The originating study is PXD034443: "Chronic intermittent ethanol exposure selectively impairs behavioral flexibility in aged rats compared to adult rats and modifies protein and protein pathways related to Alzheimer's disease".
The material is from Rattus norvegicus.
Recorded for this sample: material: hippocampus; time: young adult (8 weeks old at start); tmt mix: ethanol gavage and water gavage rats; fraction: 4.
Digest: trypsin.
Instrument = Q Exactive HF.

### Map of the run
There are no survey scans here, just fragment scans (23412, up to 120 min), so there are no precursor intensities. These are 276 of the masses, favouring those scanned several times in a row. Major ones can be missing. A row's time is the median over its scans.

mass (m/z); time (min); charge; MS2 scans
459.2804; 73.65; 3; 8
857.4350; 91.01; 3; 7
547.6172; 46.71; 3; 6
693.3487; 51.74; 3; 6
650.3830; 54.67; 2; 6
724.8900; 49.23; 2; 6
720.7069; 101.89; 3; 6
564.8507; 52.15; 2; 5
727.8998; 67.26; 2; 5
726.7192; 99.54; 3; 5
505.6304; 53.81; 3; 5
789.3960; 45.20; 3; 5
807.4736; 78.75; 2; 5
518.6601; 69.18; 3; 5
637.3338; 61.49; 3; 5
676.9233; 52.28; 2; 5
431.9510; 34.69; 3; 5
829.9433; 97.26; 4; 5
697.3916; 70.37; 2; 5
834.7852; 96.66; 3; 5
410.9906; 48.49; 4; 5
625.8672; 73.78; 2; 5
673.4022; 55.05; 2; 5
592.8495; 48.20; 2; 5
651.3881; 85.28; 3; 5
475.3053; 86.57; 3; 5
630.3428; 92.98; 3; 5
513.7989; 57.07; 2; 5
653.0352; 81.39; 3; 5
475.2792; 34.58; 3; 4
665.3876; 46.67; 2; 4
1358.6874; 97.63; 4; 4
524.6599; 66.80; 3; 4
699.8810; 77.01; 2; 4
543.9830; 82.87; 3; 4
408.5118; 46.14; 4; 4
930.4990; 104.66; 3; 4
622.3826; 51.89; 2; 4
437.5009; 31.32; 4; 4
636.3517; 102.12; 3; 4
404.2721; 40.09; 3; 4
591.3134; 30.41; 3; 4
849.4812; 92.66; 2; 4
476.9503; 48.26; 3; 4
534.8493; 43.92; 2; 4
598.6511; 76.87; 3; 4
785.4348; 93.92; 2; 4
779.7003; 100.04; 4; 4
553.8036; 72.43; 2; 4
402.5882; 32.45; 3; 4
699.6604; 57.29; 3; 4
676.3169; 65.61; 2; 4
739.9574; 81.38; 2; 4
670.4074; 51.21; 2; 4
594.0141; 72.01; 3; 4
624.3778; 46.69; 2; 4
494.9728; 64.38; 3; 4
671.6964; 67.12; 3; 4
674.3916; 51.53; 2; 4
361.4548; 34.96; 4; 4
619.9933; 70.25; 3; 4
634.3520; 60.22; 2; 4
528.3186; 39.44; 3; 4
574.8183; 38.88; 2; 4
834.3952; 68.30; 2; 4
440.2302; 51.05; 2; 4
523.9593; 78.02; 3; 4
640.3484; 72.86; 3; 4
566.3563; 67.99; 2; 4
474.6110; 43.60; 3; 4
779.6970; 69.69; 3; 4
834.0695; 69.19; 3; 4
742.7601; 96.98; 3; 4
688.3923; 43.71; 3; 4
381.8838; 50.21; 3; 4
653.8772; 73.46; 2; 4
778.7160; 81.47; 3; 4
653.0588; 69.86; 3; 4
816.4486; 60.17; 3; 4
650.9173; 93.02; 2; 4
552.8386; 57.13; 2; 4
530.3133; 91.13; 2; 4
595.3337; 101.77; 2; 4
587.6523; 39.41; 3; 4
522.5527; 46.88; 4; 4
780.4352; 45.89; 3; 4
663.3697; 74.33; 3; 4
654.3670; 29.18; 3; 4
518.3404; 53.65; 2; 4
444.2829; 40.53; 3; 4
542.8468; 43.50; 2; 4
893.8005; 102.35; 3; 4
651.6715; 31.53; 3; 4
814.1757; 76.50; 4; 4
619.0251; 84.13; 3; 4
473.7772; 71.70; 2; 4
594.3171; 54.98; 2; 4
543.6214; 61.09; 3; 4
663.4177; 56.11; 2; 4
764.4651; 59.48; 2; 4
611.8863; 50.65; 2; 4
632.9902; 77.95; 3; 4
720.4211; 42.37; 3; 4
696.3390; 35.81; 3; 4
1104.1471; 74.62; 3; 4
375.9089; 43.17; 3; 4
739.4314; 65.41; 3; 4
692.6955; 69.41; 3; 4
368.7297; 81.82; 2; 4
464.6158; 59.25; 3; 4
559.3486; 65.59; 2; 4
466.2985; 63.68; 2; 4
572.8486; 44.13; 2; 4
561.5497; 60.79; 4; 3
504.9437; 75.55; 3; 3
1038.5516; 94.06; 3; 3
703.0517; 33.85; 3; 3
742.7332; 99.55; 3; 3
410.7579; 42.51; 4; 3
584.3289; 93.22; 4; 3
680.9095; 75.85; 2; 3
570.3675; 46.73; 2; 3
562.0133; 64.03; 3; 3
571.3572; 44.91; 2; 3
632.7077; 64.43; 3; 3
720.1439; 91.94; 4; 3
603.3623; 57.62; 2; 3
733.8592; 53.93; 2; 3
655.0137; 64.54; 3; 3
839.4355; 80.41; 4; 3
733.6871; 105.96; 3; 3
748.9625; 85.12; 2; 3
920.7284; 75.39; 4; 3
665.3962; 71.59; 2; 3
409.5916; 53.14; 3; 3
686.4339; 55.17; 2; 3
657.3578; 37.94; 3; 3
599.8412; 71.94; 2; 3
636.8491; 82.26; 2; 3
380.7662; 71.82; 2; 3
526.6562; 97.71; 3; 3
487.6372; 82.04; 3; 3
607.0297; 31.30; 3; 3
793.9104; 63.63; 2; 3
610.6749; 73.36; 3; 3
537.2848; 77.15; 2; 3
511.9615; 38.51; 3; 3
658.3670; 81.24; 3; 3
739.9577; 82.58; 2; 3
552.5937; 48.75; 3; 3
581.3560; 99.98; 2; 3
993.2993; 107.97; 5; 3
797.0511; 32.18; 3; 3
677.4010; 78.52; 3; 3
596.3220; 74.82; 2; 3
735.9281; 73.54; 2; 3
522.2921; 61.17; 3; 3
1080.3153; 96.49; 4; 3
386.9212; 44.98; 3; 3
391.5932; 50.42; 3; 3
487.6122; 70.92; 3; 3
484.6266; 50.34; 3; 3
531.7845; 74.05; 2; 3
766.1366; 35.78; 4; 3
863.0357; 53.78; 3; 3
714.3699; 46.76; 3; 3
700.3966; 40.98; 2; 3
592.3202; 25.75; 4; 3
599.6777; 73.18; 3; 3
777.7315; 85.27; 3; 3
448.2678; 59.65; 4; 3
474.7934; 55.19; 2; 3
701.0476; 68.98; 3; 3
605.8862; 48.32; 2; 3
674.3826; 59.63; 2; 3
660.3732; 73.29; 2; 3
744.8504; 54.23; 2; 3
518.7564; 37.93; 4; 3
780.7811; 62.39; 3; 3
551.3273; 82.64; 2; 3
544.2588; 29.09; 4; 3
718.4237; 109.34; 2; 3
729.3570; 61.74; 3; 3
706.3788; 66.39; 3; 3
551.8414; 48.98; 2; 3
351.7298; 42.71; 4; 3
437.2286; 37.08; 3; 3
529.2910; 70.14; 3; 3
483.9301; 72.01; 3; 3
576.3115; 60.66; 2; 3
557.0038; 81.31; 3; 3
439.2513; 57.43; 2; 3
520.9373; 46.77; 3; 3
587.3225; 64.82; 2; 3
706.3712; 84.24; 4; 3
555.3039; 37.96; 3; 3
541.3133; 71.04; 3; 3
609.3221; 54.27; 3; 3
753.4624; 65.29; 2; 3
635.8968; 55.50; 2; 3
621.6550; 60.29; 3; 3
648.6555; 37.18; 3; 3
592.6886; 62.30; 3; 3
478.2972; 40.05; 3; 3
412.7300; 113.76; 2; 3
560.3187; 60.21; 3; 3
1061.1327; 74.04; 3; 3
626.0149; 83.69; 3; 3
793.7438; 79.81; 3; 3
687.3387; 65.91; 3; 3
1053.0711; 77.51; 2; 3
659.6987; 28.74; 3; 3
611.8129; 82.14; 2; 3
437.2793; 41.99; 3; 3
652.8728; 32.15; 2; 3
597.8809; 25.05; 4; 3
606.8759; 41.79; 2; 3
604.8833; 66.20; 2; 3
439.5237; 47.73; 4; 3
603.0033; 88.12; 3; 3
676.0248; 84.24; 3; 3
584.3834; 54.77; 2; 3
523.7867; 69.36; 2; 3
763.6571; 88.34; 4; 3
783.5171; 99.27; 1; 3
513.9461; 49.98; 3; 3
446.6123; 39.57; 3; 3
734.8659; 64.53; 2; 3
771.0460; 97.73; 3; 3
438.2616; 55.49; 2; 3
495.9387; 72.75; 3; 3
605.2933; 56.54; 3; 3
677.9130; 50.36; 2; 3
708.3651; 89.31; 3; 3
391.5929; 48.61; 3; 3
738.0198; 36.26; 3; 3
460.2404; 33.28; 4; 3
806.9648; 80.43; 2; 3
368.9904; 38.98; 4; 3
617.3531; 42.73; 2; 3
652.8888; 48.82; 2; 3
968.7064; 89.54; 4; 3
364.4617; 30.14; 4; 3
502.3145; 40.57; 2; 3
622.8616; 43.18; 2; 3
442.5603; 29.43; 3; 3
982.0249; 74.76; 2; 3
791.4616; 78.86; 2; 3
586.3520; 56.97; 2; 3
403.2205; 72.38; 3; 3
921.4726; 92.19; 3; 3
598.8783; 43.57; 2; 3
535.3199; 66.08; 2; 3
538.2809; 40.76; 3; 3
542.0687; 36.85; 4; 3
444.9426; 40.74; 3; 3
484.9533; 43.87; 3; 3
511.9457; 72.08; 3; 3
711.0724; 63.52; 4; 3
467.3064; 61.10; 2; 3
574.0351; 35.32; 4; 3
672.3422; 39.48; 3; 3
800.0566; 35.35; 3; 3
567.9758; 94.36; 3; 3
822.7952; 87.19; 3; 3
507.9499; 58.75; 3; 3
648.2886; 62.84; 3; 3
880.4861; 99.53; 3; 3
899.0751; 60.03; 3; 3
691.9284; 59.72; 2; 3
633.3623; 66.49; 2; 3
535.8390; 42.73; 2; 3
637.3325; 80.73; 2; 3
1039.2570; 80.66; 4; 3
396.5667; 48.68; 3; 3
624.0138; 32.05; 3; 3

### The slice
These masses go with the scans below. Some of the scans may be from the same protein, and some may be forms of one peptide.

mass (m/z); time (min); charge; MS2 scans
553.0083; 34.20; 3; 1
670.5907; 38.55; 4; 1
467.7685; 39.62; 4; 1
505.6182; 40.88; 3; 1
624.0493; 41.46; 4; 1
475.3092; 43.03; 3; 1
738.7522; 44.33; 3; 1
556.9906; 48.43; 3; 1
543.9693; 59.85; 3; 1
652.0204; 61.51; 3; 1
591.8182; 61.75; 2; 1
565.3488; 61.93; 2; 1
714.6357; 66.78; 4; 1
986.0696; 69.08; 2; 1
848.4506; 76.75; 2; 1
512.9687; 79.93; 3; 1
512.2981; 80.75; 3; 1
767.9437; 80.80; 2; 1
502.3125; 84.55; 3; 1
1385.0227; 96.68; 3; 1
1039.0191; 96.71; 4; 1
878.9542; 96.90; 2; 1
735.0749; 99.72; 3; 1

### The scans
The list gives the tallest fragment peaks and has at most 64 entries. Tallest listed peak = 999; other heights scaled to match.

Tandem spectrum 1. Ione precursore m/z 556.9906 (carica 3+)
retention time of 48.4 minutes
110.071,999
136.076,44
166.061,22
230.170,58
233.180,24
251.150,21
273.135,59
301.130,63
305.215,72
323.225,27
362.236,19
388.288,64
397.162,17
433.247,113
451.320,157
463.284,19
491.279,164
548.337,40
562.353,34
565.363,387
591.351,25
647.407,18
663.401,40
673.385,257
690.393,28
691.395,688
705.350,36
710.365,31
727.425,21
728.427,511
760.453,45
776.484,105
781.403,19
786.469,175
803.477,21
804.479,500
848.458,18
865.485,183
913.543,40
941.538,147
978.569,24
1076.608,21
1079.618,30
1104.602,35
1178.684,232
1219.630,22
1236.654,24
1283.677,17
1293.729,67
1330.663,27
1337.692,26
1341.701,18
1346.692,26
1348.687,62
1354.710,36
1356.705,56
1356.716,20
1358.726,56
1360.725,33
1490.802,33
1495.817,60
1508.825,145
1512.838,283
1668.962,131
Ion assignments: y1 +K[TMTpro] (451.320), y2 +N (565.363), y3 +Y (728.427), y4 +H (865.485), y4(2+) (433.247), y5 +I (978.569), y6 +T (1079.618), y7 +V (1178.684), b1 +[TMTpro]-G (362.236), b2 +E (491.279), b4 +VT (691.395), b5 +I (804.479), b6 +H (941.538), b7 +Y (1104.602), y2-17 (548.337), y4-17 (848.458), b4-18 (673.385), b5-18 (786.469), a2 (463.284), a3 (562.353), a4 (663.401), a5 (776.484), a6 (913.543), a7 (1076.608), precursor (1668.962), internal IH (251.150), internal HY-28 (273.135), internal HY (301.130), immonium H (110.071), immonium Y (136.076), whole tag (305.215)
Leading candidate: [TMTpro]-GEVTIHYNK[TMTpro] (prob. 0.99)
Protein: PRKCA-binding protein (Pick1, Q9EP80)

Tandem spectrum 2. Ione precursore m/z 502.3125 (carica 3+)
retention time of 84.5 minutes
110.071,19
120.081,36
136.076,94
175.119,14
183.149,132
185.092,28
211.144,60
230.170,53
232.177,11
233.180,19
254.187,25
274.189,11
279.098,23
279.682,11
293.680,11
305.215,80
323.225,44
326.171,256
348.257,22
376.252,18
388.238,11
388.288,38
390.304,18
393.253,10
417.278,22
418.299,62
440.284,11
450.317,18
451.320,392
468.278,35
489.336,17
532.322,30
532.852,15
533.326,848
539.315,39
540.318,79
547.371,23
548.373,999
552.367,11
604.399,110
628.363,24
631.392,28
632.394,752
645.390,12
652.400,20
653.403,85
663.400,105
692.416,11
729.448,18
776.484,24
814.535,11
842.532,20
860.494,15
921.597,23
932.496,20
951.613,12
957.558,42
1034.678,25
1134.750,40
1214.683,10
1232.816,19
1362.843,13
Ion assignments: y1 +K[TMTpro] (451.320), y2 +P (548.373), y3 +D (663.400), y4 +L (776.484), b1 +[TMTpro]-L (418.299), b2 +D (533.326), b3 +V (632.394), b4 +P (729.448), b5 +L (842.532), b6 +D (957.558), y3-18 (645.390), a1 (390.304), a3 (604.399), a5 (814.535), internal PL-28 (183.149), internal PL (211.144), internal PLD (326.171), whole tag (305.215)
Leading candidate: [TMTpro]-LDVPLDPK[TMTpro] (prob. 0.99)
Protein: Neuronal cell adhesion molecule (Nrcam, P97686)

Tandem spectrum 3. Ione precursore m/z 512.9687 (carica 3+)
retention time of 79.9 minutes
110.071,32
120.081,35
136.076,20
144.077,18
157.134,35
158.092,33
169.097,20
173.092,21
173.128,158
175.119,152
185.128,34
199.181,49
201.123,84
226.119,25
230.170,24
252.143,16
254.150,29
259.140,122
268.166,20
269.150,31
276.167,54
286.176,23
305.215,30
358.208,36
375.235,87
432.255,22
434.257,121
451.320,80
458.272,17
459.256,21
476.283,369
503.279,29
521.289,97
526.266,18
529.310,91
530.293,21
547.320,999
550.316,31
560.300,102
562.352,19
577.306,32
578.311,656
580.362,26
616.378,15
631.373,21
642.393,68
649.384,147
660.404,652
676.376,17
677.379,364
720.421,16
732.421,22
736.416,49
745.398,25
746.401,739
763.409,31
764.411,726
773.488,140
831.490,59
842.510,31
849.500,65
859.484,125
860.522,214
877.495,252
Ion assignments: y1 +R (175.119), y2 +T (276.167), y3 +V (375.235), y4 +T (476.283), y5 +A (547.320), y6 +I (660.404), y7 +L (773.488), y8 +S (860.522), b1 +[TMTpro]-E (434.257), b2 +S (521.289), b3 +G (578.311), b4 +V (677.379), b5 +S (764.411), b6 +L (877.495), y1-17 (158.092), y2-17 (259.140), y3-17 (358.208), y4-18 (458.272), y4-17 (459.256), y5-18 (529.310), y5-17 (530.293), y6-18 (642.393), y8-18 (842.510), b2-18 (503.279), b3-18 (560.300), b5-18 (746.401), b6-18 (859.484), a3 (550.316), a4 (649.384), a5 (736.416), a6 (849.500), internal IA-28 (157.134), internal AT (173.092), internal SL-28 (173.128), internal IA (185.128), internal SL (201.123), internal IAT-18 (268.166), internal IAT (286.176), whole tag (305.215)
Leading candidate: [TMTpro]-ESGVSLIATVTR (prob. 0.99)
Protein: Dedicator of cytokinesis protein 4 (Dock4, A0A8I5ZNR8)

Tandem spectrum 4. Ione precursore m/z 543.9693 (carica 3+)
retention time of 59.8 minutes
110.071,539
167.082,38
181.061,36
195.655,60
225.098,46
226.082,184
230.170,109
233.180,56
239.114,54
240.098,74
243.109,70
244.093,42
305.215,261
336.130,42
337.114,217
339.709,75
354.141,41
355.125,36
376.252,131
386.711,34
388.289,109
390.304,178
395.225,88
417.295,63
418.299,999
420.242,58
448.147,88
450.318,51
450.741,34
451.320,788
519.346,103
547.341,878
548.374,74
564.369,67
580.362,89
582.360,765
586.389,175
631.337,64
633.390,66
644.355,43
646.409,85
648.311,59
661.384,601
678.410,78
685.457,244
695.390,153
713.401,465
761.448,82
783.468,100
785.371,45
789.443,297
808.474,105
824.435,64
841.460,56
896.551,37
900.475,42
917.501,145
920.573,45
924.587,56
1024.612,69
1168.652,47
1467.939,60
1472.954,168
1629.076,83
Ion assignments: y1 +K[TMTpro] (451.320), y2 +M (582.360), y3 +M (713.401), y4 +Q (841.460), b1 +[TMTpro]-L (418.299), b2 +E (547.341), b3 +N (661.384), b4 +Q (789.443), b5 +Q (917.501), y3-18 (695.390), y4-17 (824.435), b3-17 (644.355), b5-17 (900.475), a1 (390.304), a2 (519.346), a3 (633.390), a4 (761.448), internal EN-18 (226.082), internal NQ (243.109), internal EN (244.093), whole tag (305.215)
Leading candidate: [TMTpro]-LENQQMMK[TMTpro] (prob. 0.99)
Protein: Kinesin-like protein (Kif3b, A0ABK0LAF7)

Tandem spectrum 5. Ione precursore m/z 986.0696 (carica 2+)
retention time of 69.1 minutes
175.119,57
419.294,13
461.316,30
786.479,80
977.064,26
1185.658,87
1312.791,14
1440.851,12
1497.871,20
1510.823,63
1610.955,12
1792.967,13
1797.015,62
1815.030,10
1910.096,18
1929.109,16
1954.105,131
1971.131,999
Ion assignments: y1 +R (175.119), y11 (1185.658), y14 +PLD (1510.823), b1 +[TMTpro]-R (461.316), b4 +PLD (786.479), b9 (1312.791), b10 +Q (1440.851), b11 +G (1497.871), b12 +L (1610.955), b14 +AD (1797.015), precursor-18(2+) (977.064), precursor (1971.131)
Leading candidate: [TMTpro]-RPLDSVVLQQGLADR (prob. 0.99)
Protein: Mitochondrial chaperone BCS1 (Bcs1l, A6JVV4)

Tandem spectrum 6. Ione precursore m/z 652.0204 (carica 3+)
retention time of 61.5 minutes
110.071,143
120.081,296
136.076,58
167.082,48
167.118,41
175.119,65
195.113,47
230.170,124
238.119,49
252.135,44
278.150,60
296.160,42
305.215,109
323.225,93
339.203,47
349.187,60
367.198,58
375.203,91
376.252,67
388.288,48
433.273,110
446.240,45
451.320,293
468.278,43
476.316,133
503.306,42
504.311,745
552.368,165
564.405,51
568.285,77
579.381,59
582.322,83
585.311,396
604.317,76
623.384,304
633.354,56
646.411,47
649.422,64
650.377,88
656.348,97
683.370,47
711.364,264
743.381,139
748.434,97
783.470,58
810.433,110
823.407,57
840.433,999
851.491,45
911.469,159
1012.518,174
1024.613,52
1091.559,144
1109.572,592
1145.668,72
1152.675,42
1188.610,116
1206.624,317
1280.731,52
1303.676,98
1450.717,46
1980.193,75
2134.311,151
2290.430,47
Ion assignments: nothing assigned
Leading candidate: no reliable match

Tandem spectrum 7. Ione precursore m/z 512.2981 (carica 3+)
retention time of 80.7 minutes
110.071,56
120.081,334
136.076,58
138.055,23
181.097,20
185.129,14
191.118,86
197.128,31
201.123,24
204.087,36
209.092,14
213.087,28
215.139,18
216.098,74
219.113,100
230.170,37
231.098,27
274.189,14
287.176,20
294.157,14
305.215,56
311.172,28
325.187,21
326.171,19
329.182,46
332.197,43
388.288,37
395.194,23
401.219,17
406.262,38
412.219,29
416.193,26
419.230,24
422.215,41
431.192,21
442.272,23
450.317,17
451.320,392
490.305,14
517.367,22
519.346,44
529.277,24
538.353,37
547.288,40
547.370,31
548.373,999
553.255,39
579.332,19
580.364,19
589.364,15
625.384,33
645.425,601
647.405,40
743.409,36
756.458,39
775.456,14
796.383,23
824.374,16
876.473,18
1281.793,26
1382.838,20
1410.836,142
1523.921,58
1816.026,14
Ion assignments: y1 +K[TMTpro] (451.320), y2 +P (548.373), y3 +P (645.425), b2 +FA (219.113), b3 +L (332.197), b4 +S (419.230), b5 +Q (547.288), y4-18 (756.458), b4-18 (401.219), b5-18 (529.277), b7-18 (743.409), a2 (191.118), internal AL (185.129), internal LT-18 (197.128), internal LS (201.123), internal TE-18 (213.087), internal LT (215.139), internal SQ (216.098), internal TE (231.098), internal LSQ-18 (311.172), internal LSQ (329.182), immonium F (120.081), whole tag (305.215)
Leading candidate: FALSQLTEPPK[TMTpro] (prob. 0.99)
Protein: Glutamate receptor 1 (Gria1, P19490)

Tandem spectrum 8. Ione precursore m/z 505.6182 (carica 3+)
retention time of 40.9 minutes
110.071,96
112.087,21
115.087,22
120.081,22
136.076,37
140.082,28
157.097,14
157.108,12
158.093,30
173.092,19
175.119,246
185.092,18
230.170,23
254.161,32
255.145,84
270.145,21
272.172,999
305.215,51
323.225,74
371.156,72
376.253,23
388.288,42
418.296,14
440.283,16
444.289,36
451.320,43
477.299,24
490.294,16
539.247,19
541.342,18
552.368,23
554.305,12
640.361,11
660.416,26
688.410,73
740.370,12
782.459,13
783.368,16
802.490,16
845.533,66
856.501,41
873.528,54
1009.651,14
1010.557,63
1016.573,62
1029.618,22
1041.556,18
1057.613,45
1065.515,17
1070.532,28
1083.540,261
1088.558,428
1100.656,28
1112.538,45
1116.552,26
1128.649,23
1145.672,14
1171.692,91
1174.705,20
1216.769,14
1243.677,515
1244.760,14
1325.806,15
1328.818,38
Ion assignments: y1 +R (175.119), y2 +P (272.172), b4 (802.490), b5 +A (873.528), b7 +PS (1057.613), b8 +A (1128.649), b9 +D (1243.677), y1-18 (157.108), y1-17 (158.093), y2-18 (254.161), y2-17 (255.145), b2-17 (541.342), b3-17 (688.410), b5-17 (856.501), a5 (845.533), a7 (1029.618), a8 (1100.656), internal PS-28 (157.097), internal PS (185.092), internal PSAD (371.156), internal PAPSAD (539.247), immonium R-17 (112.087), immonium F (120.081), whole tag (305.215)
Leading candidate: [TMTpro]-RPFPAPSADPR (prob. 0.99)
Protein: Proline rich 18 (Prr18, A0A8I6AGM4)

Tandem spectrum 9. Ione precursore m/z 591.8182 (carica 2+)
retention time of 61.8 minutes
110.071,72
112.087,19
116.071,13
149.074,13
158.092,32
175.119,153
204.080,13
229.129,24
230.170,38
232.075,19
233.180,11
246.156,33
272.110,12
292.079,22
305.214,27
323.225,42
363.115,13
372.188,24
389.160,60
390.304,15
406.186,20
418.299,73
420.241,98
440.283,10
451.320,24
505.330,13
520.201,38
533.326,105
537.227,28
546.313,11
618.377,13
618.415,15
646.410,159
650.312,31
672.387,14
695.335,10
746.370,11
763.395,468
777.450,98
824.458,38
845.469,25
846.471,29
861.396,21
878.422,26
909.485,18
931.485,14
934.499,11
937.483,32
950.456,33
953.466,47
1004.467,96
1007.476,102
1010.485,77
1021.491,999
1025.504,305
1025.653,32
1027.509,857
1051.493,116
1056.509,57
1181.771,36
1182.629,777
Ion assignments: y1 +R (175.119), y2 +A (246.156), y3 +C[Carbamidomethyl] (406.186), y4 +M (537.227), y5 +I (650.312), y6 +L (763.395), b1 +[TMTpro]-D (420.241), b2 +L (533.326), b3 +I (646.410), b4 +M (777.450), b5 +C[Carbamidomethyl] (937.483), y1-17 (158.092), y2-17 (229.129), y3-17 (389.160), y4-17 (520.201), y6-17 (746.370), a2 (505.330), a3 (618.415), a5 (909.485), precursor (1182.629), internal MC[Carbamidomethyl]A (363.115), immonium R-17 (112.087), whole tag (305.214)
Leading candidate: [TMTpro]-DLIMC[Carbamidomethyl]AR (prob. 0.99)
Protein: Dedicator of cytokinesis protein 4 (Dock4, A0A8I5ZNR8)

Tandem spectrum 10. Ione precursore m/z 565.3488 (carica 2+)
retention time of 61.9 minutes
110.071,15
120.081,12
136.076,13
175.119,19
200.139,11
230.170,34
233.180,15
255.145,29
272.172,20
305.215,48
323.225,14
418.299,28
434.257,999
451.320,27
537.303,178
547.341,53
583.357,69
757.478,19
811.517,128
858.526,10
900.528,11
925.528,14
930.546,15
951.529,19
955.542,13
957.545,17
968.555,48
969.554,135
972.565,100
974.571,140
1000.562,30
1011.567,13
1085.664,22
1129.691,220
Ion assignments: y1 +R (175.119), y2 +P (272.172), y5 +PLT (583.357), b1 +[TMTpro]-L (418.299), b2 +E (547.341), b4 +PL (757.478), b5 +T (858.526), y2-17 (255.145), precursor (1129.691), whole tag (305.215)
Leading candidate: [TMTpro]-LEPLTPR (prob. 0.90)
Protein: sphingosine kinase (Sphk2, A6JB73)

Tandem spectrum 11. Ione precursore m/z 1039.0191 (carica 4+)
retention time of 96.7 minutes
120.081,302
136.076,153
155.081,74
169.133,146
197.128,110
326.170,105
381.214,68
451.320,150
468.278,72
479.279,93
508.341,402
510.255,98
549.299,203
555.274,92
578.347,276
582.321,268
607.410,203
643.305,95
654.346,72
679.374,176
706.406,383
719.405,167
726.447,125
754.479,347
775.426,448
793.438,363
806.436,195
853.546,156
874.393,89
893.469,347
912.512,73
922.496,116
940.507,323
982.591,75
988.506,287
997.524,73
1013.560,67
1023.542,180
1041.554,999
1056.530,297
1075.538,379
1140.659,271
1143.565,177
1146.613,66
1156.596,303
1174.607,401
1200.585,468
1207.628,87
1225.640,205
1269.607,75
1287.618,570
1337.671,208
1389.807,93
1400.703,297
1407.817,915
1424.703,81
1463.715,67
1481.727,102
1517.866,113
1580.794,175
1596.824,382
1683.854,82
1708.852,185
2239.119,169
Ion assignments: y5 (549.299), y7 +GI (719.405), y8 +S (806.436), y9 +S (893.469), y10 +Y (1056.530), y11 +S (1143.565), y12 +G (1200.585), y13 +S (1287.618), y14 +L (1400.703), y16 +PV (1596.824), y17 +S (1683.854), y23 (2239.119), b2 +[TMTpro]-SS (479.279), b3 +V (578.347), b4 +Q (706.406), b5 +S (793.438), b6 +F (940.507), b7 +T (1041.554), b9 +PS (1225.640), y13-18 (1269.607), b5-18 (775.426), b6-18 (922.496), b7-18 (1023.542), b9-18 (1207.628), a6 (912.512), a7 (1013.560), internal PG (155.081), internal PV-28 (169.133), internal PV (197.128), internal PVE (326.170), internal PSPV (381.214), internal PSPVE (510.255), immonium F (120.081), immonium Y (136.076)
Leading candidate: [TMTpro]-SSVQSFTPSPVEYNSPGLSSNSPVLSGSYSSGISSLSR (prob. 0.99)
Protein: Dedicator of cytokinesis protein 4 (Dock4, A0A8I5ZNR8)
Likely interfering peptide: [TMTpro]-YGGPPPDSVYSGVQPGIGTEVFVGK[TMTpro] [z=3] - y1 (451.320), y2 (508.341), b3 (582.321), y3 (607.410), b4 (679.374), y4 (754.479), y5 (853.546), y6 (982.591), b7 (988.506), b8 (1075.538), y8 (1140.659), b9 (1174.607), b10 (1337.671), y11 (1407.817), b11 (1424.703), b12 (1481.727), b13 (1580.794), b14 (1708.852)

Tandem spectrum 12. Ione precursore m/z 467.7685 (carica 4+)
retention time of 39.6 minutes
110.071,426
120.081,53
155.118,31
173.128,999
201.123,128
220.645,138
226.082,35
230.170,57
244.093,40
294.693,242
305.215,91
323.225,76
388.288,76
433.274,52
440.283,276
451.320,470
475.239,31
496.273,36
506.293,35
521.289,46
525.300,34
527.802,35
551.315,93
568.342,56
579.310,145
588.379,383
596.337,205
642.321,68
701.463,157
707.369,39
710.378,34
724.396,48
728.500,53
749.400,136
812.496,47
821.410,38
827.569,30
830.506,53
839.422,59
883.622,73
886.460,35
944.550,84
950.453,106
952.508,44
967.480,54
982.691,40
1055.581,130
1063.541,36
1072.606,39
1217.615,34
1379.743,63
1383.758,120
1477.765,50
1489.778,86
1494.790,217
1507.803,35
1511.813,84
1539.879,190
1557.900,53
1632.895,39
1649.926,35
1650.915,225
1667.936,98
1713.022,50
Ion assignments: y1 +K[TMTpro] (451.320), y2 +H (588.379), y2(2+) (294.693), y3 +L (701.463), y4 +E (830.506), y5 +N (944.550), y6 +Q (1072.606), y4-18 (812.496), y6-17 (1055.581), y6-18(2+) (527.802), immonium H (110.071), whole tag (305.215)
Leading candidate: [TMTpro]-TVQYQNELHK[TMTpro] (prob. 0.99)
Protein: RAB22A, member RAS oncogene family (Predicted), isoform CRA_b (Rab22a, A0A9K3Y893)

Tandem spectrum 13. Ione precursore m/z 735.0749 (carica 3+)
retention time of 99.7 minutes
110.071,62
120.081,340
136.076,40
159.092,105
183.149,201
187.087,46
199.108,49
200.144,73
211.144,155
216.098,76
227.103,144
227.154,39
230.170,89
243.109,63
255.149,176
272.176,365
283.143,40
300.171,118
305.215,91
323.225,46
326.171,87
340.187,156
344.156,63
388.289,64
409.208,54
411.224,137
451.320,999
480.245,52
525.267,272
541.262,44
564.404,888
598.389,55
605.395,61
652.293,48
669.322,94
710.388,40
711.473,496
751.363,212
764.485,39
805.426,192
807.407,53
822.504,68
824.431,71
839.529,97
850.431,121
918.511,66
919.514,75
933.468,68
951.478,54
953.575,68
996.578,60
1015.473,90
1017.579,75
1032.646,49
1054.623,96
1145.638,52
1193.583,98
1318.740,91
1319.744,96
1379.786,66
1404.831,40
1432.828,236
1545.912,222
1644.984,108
Ion assignments: y1 +K[TMTpro] (451.320), y2 +L (564.404), y3 +F (711.473), y4 +Q (839.529), y5 +N (953.575), y6 +T (1054.623), y9 +PEV (1379.786), b2 +WL (300.171), b6 (710.388), b7 +N (824.431), y4-17 (822.504), b7-17 (807.407), a2 (272.176), internal LP-28 (183.149), internal PE-28 (199.108), internal LP (211.144), internal TN (216.098), internal PE (227.103), internal NQ (243.109), internal ANP (283.143), internal PEV (326.171), internal PLE (340.187), internal TNQ (344.156), internal PLEA (411.224), internal PLEAN (525.267), internal PEVTN (541.262), internal PEVTNQ (669.322), immonium F (120.081), immonium W (159.092), whole tag (305.215)
Leading candidate: WLPLEANPEVTNQFLK[TMTpro] (prob. 0.99)
Protein: Ubiquitin carboxyl-terminal hydrolase isozyme L3 (Uchl3, Q91Y78)

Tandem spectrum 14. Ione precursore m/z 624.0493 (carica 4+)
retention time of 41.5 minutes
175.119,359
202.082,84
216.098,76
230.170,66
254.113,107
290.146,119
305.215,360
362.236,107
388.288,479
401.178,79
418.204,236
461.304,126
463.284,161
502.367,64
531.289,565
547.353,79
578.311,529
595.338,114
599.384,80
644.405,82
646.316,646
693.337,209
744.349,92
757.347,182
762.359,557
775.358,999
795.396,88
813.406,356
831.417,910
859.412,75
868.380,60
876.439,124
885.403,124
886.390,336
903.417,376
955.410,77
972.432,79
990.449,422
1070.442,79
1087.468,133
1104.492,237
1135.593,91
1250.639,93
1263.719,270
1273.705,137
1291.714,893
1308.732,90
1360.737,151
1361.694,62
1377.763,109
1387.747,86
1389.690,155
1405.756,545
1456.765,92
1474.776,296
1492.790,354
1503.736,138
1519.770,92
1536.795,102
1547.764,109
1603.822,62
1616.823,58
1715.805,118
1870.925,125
Ion assignments: y1 +R (175.119), y2 +D (290.146), y3 +Q (418.204), y4 +L (531.289), y5 +D (646.316), y6 +E (775.358), y7 +Q (903.417), y8 +S (990.449), y9 +N (1104.492), y10 +K[TMTpro] (1536.795), b1 +[TMTpro]-G (362.236), b2 +T (463.284), b3 +D (578.311), b4 +D (693.337), b7 +S[Phospho]PK[TMTpro] (1389.690), b8 +N (1503.736), y3-17 (401.178), y6-18 (757.347), y7-18 (885.403), y7-17 (886.390), y8-18 (972.432), y9-17 (1087.468), y10-17 (1519.770), y11-17 (1616.823), b5-98 (762.359), b6-98 (859.412), b7-98 (1291.714), b8-98 (1405.756), b9-98 (1492.790), a7 (1361.694), internal NS (202.082), internal SQ (216.098), internal K[TMTpro]N (547.353), internal PK[TMTpro]N (644.405), whole tag (305.215)
Leading candidate: [TMTpro]-GTDDS[Phospho]PK[TMTpro]NSQEDLQDR (prob. 0.98)
Protein: Transcription elongation factor A like 5 (Tceal5, M0RDJ7)

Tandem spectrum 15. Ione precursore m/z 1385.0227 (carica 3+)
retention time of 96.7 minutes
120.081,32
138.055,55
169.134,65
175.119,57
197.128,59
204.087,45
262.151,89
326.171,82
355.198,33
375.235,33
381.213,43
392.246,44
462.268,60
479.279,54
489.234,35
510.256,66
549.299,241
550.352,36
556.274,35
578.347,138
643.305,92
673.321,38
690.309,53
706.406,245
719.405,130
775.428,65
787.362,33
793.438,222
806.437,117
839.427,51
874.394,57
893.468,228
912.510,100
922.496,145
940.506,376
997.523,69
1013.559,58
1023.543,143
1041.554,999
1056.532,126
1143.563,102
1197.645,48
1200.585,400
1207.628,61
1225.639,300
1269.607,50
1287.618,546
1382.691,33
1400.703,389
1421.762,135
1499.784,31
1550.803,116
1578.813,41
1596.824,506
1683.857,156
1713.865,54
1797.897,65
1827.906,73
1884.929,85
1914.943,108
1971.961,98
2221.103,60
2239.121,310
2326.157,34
The same neutral mass as scan 11, in a different charge state and at about the same time. Recurring here: that scan's y10, y11, y12, y13, y14, y16, y17 and y23.
Ion assignments: y1 +R (175.119), y2 +S (262.151), y3 +L (375.235), y4 +S (462.268), y5 +S (549.299), y7 +GI (719.405), y8 +S (806.437), y9 +S (893.468), y10 +Y (1056.532), y11 +S (1143.563), y12 +G (1200.585), y13 +S (1287.618), y14 +L (1400.703), y16 +PV (1596.824), y17 +S (1683.857), y18 +N (1797.897), y19 +S (1884.929), y20 +S (1971.961), y23 +PGL (2239.121), y24 +S (2326.157), b1 +[TMTpro]-S (392.246), b2 +S (479.279), b3 +V (578.347), b4 +Q (706.406), b5 +S (793.438), b6 +F (940.506), b7 +T (1041.554), b9 +PS (1225.639), b11 +PV (1421.762), b12 +E (1550.803), b13 +Y (1713.865), b14 +N (1827.906), b15 +S (1914.943), y13-18 (1269.607), y14-18 (1382.691), y16-18 (1578.813), y23-18 (2221.103), b5-18 (775.428), b6-18 (922.496), b7-18 (1023.543), b9-18 (1207.628), a3 (550.352), a6 (912.510), a7 (1013.559), a9 (1197.645), internal PV-28 (169.134), internal PV (197.128), internal PVE (326.171), internal SPGL (355.198), internal PSPV (381.213), internal PVEY (489.234), internal PSPVE (510.256), internal PGLSSN (556.274), internal PSPVEY (673.321), internal PVEYNS (690.309), immonium F (120.081)
Leading candidate: [TMTpro]-SSVQSFTPSPVEYNSPGLSSNSPVLSGSYSSGISSLSR (prob. 0.99)
Protein: Dedicator of cytokinesis protein 4 (Dock4, A0A8I5ZNR8)

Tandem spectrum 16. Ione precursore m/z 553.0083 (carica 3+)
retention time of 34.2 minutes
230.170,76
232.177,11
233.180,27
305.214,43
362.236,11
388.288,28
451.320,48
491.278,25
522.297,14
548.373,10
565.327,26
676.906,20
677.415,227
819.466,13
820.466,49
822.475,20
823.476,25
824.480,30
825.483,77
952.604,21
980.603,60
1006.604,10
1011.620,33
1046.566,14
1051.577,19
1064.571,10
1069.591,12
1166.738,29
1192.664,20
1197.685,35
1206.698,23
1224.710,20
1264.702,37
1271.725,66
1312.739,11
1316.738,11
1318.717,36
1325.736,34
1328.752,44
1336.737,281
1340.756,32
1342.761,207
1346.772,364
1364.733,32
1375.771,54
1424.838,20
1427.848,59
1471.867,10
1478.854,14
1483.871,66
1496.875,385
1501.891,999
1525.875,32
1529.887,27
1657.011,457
Ion assignments: y1 +K[TMTpro] (451.320), y3 +PE (677.415), y5 +GK[TMTpro] (1166.738), b1 +[TMTpro]-G (362.236), b2 +E (491.278), b4 +GK[TMTpro] (980.603), b6 +PE (1206.698), a4 (952.604), precursor (1657.011), whole tag (305.214)
Leading candidate: [TMTpro]-GEGK[TMTpro]PEK[TMTpro] (prob. 0.90)
Protein: Transcription elongation factor A like 5 (Tceal5, M0RDJ7)

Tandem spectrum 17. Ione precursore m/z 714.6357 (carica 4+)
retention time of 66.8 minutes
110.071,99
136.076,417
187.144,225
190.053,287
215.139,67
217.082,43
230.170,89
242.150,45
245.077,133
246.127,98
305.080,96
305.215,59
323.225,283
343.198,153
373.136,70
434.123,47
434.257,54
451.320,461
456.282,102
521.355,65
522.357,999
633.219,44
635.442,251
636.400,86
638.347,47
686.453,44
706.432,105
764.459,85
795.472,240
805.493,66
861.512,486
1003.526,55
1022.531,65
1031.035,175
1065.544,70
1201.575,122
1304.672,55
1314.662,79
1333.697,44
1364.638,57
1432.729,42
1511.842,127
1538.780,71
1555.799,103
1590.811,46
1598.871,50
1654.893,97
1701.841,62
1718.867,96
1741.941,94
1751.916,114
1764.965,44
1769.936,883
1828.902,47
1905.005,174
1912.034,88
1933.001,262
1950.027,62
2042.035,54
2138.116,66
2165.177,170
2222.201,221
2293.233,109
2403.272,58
Ion assignments: y1 +K[TMTpro] (451.320), y2 +A (522.357), y3 +I (635.442), y4 +C[Carbamidomethyl] (795.472), b11 (1511.842), b12 +S (1598.871), b14 +GN (1769.936), b15 +Y (1933.001), b16(2+) +Q (1031.035), b14-18 (1751.916), a14 (1741.941), a15 (1905.005), internal SE (217.082), internal LQ (242.150), immonium H (110.071), immonium Y (136.076), whole tag (305.215)
Leading candidate: [TMTpro]-TLQIIHVSEADSGNYQC[Carbamidomethyl]IAK[TMTpro] (prob. 0.90)
Protein: Neuronal cell adhesion molecule (Nrcam, P97686)

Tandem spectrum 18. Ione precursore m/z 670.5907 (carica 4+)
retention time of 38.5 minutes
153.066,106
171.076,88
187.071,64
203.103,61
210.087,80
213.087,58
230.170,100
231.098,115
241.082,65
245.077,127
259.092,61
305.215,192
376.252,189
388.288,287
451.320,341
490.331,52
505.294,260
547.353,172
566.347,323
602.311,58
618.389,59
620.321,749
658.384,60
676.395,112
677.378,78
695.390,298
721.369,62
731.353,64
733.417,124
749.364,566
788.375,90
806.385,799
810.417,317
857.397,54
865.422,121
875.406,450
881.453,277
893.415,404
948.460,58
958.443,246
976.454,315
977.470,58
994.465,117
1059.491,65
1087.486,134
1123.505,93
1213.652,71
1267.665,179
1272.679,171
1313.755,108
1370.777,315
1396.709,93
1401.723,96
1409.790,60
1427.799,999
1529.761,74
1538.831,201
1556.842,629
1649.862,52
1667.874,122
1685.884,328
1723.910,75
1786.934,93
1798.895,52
Ion assignments: y1 +K[TMTpro] (451.320), y2 +D (566.347), y3 +E (695.390), y4 +D (810.417), y5 +A (881.453), y6 +K[TMTpro] (1313.755), y7 +G (1370.777), y8 +G (1427.799), y9 +E (1556.842), y10 +E (1685.884), y11 +T (1786.934), b1 +[TMTpro]-A (376.252), b2 +E (505.294), b3 +D (620.321), b4 +E (749.364), b5 +G (806.385), b6 +S (893.415), b7 +T (994.465), b8 +E (1123.505), b12 (1798.895), y3-18 (677.378), y8-18 (1409.790), y9-18 (1538.831), y10-18 (1667.874), b3-18 (602.311), b4-18 (731.353), b5-18 (788.375), b6-18 (875.406), b7-18 (976.454), a4 (721.369), a6 (865.422), internal EG (187.071), internal TE-28 (203.103), internal TE-18 (213.087), internal TE (231.098), internal EE-18 (241.082), internal ED (245.077), internal EE (259.092), internal GK[TMTpro] (490.331), internal GGK[TMTpro] (547.353), internal GGK[TMTpro]A (618.389), internal EGGK[TMTpro] (676.395), whole tag (305.215)
Leading candidate: [TMTpro]-AEDEGSTEEGGK[TMTpro]ADEDK[TMTpro] (prob. 0.99)
Protein: Transcription elongation factor A like 5 (Tceal5, M0RDJ7)

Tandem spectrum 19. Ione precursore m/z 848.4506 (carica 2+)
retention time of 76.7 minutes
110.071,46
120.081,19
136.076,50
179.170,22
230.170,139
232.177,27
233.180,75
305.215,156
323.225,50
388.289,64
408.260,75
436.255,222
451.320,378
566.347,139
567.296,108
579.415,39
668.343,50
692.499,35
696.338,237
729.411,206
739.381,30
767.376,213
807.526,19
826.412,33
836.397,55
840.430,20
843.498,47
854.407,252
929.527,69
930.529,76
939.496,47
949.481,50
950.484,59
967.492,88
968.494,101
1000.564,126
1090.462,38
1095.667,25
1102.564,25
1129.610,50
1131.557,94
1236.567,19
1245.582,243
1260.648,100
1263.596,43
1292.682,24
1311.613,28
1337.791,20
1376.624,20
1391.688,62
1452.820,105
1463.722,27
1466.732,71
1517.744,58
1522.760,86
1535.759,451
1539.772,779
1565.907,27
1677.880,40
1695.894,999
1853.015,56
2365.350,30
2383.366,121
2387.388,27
Ion assignments: y1 +K[TMTpro] (451.320), y2 +D (566.347), y3 +Y (729.411), y5 +SL (929.527), y6 +A (1000.564), y7 +E (1129.610), y8 +M (1260.648), b1 +[TMTpro]-M (436.255), b2 +M (567.296), b3 +E (696.338), b4 +A (767.376), b5 +S (854.407), b6 +L (967.492), b8 +YD (1245.582), b5-18 (836.397), b6-18 (949.481), a1 (408.260), a3 (668.343), a4 (739.381), a5 (826.412), a6 (939.496), precursor (1695.894), immonium Y (136.076), whole tag (305.215), y5 13C (930.529), b6-18 13C (950.484), b6 13C (968.494)
Leading candidate: [TMTpro]-MMEASLYDK[TMTpro] (prob. 0.99)
Protein: Dedicator of cytokinesis protein 4 (Dock4, A0A8I5ZNR8)

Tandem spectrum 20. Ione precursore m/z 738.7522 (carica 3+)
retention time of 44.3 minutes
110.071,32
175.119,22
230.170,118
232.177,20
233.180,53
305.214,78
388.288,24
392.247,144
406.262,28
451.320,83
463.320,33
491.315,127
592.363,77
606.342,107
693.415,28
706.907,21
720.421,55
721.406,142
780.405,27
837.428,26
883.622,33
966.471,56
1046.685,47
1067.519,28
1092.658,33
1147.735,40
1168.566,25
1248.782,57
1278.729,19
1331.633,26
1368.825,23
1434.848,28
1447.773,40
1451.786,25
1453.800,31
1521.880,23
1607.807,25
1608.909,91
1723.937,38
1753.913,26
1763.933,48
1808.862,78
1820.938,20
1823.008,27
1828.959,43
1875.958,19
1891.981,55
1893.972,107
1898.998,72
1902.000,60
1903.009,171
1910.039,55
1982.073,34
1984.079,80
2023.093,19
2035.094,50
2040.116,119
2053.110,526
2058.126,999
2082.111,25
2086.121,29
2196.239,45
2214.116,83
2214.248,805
Ion assignments: y1 +K[TMTpro] (451.320), y2 +K[TMTpro] (883.622), y3 +Y (1046.685), y4 +T (1147.735), y5 +T (1248.782), y7 +GE (1434.848), y8 +S (1521.880), y9 +S (1608.909), y10 +D (1723.937), y11 +V (1823.008), b1 +[TMTpro]-S (392.247), b2 +V (491.315), b3 +D (606.342), b5 +SS (780.405), b6 +G (837.428), b7 +E (966.471), b8 +T (1067.519), b9 +T (1168.566), b10 +Y (1331.633), b11 +K[TMTpro] (1763.933), a2 (463.320), precursor (2214.248), whole tag (305.214)
Leading candidate: [TMTpro]-SVDSSGETTYK[TMTpro]K[TMTpro] (prob. 0.99)
Protein: Phosphatidylinositol 4-phosphate 5-kinase type-1 alpha (Pip5k1a, D3ZSI8)

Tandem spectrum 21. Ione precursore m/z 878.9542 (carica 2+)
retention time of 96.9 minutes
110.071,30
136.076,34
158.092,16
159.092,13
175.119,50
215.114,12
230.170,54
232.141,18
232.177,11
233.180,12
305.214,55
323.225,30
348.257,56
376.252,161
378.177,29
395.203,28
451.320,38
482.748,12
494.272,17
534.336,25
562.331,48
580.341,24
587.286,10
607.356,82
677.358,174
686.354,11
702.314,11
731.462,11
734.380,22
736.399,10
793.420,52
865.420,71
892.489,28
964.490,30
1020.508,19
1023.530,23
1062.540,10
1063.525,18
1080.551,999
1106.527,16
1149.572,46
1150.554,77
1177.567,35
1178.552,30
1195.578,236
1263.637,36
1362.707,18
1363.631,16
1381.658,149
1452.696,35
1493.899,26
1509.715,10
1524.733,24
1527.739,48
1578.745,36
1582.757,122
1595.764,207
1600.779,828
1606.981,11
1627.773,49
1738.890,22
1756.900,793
Ion assignments: y1 +R (175.119), y2 +G (232.141), y3 +Y (395.203), y4 +V (494.272), y5 +L (607.356), y6 +E (736.399), y7 +G (793.420), y8 +V (892.489), y9 +M (1023.530), y10 +G (1080.551), y11 +N[Deamidated] (1195.578), y12 +W (1381.658), b1 +[TMTpro]-A (376.252), b2 +W (562.331), b3 +N[Deamidated] (677.358), b4 +G (734.380), b5 +M (865.420), b6 +V (964.490), b8 +GE (1150.554), b9 +L (1263.637), b10 +V (1362.707), y1-17 (158.092), y2-17 (215.114), y3-17 (378.177), y10-18 (1062.540), y10-17 (1063.525), y11-18 (1177.567), y11-17 (1178.552), a1 (348.257), a2 (534.336), precursor (1756.900), immonium Y (136.076), immonium W (159.092), whole tag (305.214)
Leading candidate: [TMTpro]-AWN[Deamidated]GMVGELVYGR (prob. 0.99)
Protein: Glutamate receptor 1 (Gria1, P19490)

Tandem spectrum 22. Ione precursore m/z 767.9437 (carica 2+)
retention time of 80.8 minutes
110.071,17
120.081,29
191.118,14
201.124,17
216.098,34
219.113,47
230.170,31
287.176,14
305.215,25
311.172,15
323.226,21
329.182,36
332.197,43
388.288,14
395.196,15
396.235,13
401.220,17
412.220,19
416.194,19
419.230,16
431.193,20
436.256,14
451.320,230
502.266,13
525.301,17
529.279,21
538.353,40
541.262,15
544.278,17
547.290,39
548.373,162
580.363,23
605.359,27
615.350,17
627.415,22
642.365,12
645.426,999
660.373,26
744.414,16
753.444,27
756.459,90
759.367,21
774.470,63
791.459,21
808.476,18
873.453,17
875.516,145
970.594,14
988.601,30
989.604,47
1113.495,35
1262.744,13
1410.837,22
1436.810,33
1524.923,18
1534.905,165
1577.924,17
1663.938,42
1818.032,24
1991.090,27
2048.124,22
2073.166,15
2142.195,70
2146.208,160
The same neutral mass as scan 7, in a different charge state and at about the same time. The peaks in common include scan 7's b2, b3, b4, b5, y1, y2 and y3.
Ion assignments: y1 +K[TMTpro] (451.320), y2 +P (548.373), y3 +P (645.426), y4 +E (774.470), y5 +T (875.516), y6 +L (988.601), b2 +FA (219.113), b3 +L (332.197), b4 +S (419.230), b5 +Q (547.290), b6 +L (660.373), y3-18 (627.415), y4-18 (756.459), y6-18 (970.594), b4-18 (401.220), b5-18 (529.279), b6-18 (642.365), a2 (191.118), internal LS (201.124), internal SQ (216.098), internal LSQ-18 (311.172), internal LSQ (329.182), immonium F (120.081), whole tag (305.215)
Leading candidate: FALSQLTEPPK[TMTpro] (prob. 0.99)
Protein: Glutamate receptor 1 (Gria1, P19490)

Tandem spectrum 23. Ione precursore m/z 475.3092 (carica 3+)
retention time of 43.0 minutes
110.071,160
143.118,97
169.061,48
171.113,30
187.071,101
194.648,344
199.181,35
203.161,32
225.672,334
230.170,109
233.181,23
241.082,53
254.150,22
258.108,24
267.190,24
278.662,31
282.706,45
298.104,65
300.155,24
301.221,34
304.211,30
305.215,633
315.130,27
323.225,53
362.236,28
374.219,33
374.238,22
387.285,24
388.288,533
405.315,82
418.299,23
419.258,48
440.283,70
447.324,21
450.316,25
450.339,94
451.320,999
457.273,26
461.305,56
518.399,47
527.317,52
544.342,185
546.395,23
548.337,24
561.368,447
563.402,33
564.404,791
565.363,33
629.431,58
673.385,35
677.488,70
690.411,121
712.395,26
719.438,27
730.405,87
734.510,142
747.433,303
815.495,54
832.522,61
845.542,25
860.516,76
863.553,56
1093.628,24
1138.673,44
Ion assignments: y1 +K[TMTpro] (451.320), y2 +L (564.404), y2(2+) (282.706), y3 +L (677.488), y4 +G (734.510), y5 +E (863.553), b2 +K[TMTpro]Q (561.368), b3 +E (690.411), b4 +G (747.433), b4(2+) (374.219), b5 +L (860.516), y2-18 (546.395), y5-18 (845.542), b2-17 (544.342), b3-17 (673.385), b4-17 (730.405), a1 (405.315), a4 (719.438), a5 (832.522), internal GL-28 (143.118), internal EG-18 (169.061), internal GL (171.113), internal EG (187.071), internal QE (258.108), internal EGL (300.155), internal QEG (315.130), whole tag (305.215)
Leading candidate: K[TMTpro]QEGLLK[TMTpro] (prob. 0.70) / [TMTpro]-KQEGLLK[TMTpro] (prob. 0.05)
Protein: Programmed cell death 6-interacting protein (Pdcd6ip, Q9QZA2) (or a close relative), if the peptide is right

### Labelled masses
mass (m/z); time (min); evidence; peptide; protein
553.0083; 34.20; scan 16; [TMTpro]-GEGK[TMTpro]PEK[TMTpro]; Tceal5
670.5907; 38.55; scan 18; [TMTpro]-AEDEGSTEEGGK[TMTpro]ADEDK[TMTpro]; Tceal5
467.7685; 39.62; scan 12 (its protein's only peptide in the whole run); [TMTpro]-TVQYQNELHK[TMTpro]; Rab22a (rests on one peptide)
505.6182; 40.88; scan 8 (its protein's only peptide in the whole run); [TMTpro]-RPFPAPSADPR; Prr18 (rests on one peptide)
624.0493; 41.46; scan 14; [TMTpro]-GTDDS[Phospho]PK[TMTpro]NSQEDLQDR; Tceal5
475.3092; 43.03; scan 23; K[TMTpro]QEGLLK[TMTpro] (uncertain); Pdcd6ip (or a close relative), if the peptide is right
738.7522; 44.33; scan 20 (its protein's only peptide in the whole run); [TMTpro]-SVDSSGETTYK[TMTpro]K[TMTpro]; Pip5k1a (rests on one peptide)
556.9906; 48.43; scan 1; [TMTpro]-GEVTIHYNK[TMTpro]; Pick1
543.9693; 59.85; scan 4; [TMTpro]-LENQQMMK[TMTpro]; Kif3b
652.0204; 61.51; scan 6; not assigned; -
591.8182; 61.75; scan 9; [TMTpro]-DLIMC[Carbamidomethyl]AR; Dock4
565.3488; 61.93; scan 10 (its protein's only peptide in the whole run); [TMTpro]-LEPLTPR; Sphk2 (rests on one peptide)
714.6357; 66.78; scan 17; [TMTpro]-TLQIIHVSEADSGNYQC[Carbamidomethyl]IAK[TMTpro]; Nrcam
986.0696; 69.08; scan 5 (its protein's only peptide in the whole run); [TMTpro]-RPLDSVVLQQGLADR; Bcs1l (rests on one peptide)
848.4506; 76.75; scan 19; [TMTpro]-MMEASLYDK[TMTpro]; Dock4
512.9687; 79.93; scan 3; [TMTpro]-ESGVSLIATVTR; Dock4
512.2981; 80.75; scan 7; FALSQLTEPPK[TMTpro]; Gria1
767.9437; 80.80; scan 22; FALSQLTEPPK[TMTpro]; Gria1
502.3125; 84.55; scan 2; [TMTpro]-LDVPLDPK[TMTpro]; Nrcam
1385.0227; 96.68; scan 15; [TMTpro]-SSVQSFTPSPVEYNSPGLSSNSPVLSGSYSSGISSLSR; Dock4
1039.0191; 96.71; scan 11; [TMTpro]-SSVQSFTPSPVEYNSPGLSSNSPVLSGSYSSGISSLSR; Dock4
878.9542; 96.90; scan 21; [TMTpro]-AWN[Deamidated]GMVGELVYGR; Gria1
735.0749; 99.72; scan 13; WLPLEANPEVTNQFLK[TMTpro]; Uchl3

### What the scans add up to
- Scans 2 and 17: 2 peptides of Neuronal cell adhesion molecule (Nrcam, P97686). These scans cover residues 30-37 and 324-343 of its 1214 residues.
- Scans 3, 9, 11, 15 and 19: 4 peptides of Dedicator of cytokinesis protein 4 (Dock4, A0A8I5ZNR8). These scans cover residues 847-853, 1155-1166, 1306-1314 and 1828-1865 of its 1978 residues.
- Scans 7, 21 and 22: 2 peptides of Glutamate receptor 1 (Gria1, P19490). These scans cover residues 44-54 and 473-485 of its 907 residues.
- Scans 14, 16 and 18: 3 peptides of Transcription elongation factor A like 5 (Tceal5, M0RDJ7). These scans cover residues 53-69, 96-102 and 151-166 of its 235 residues.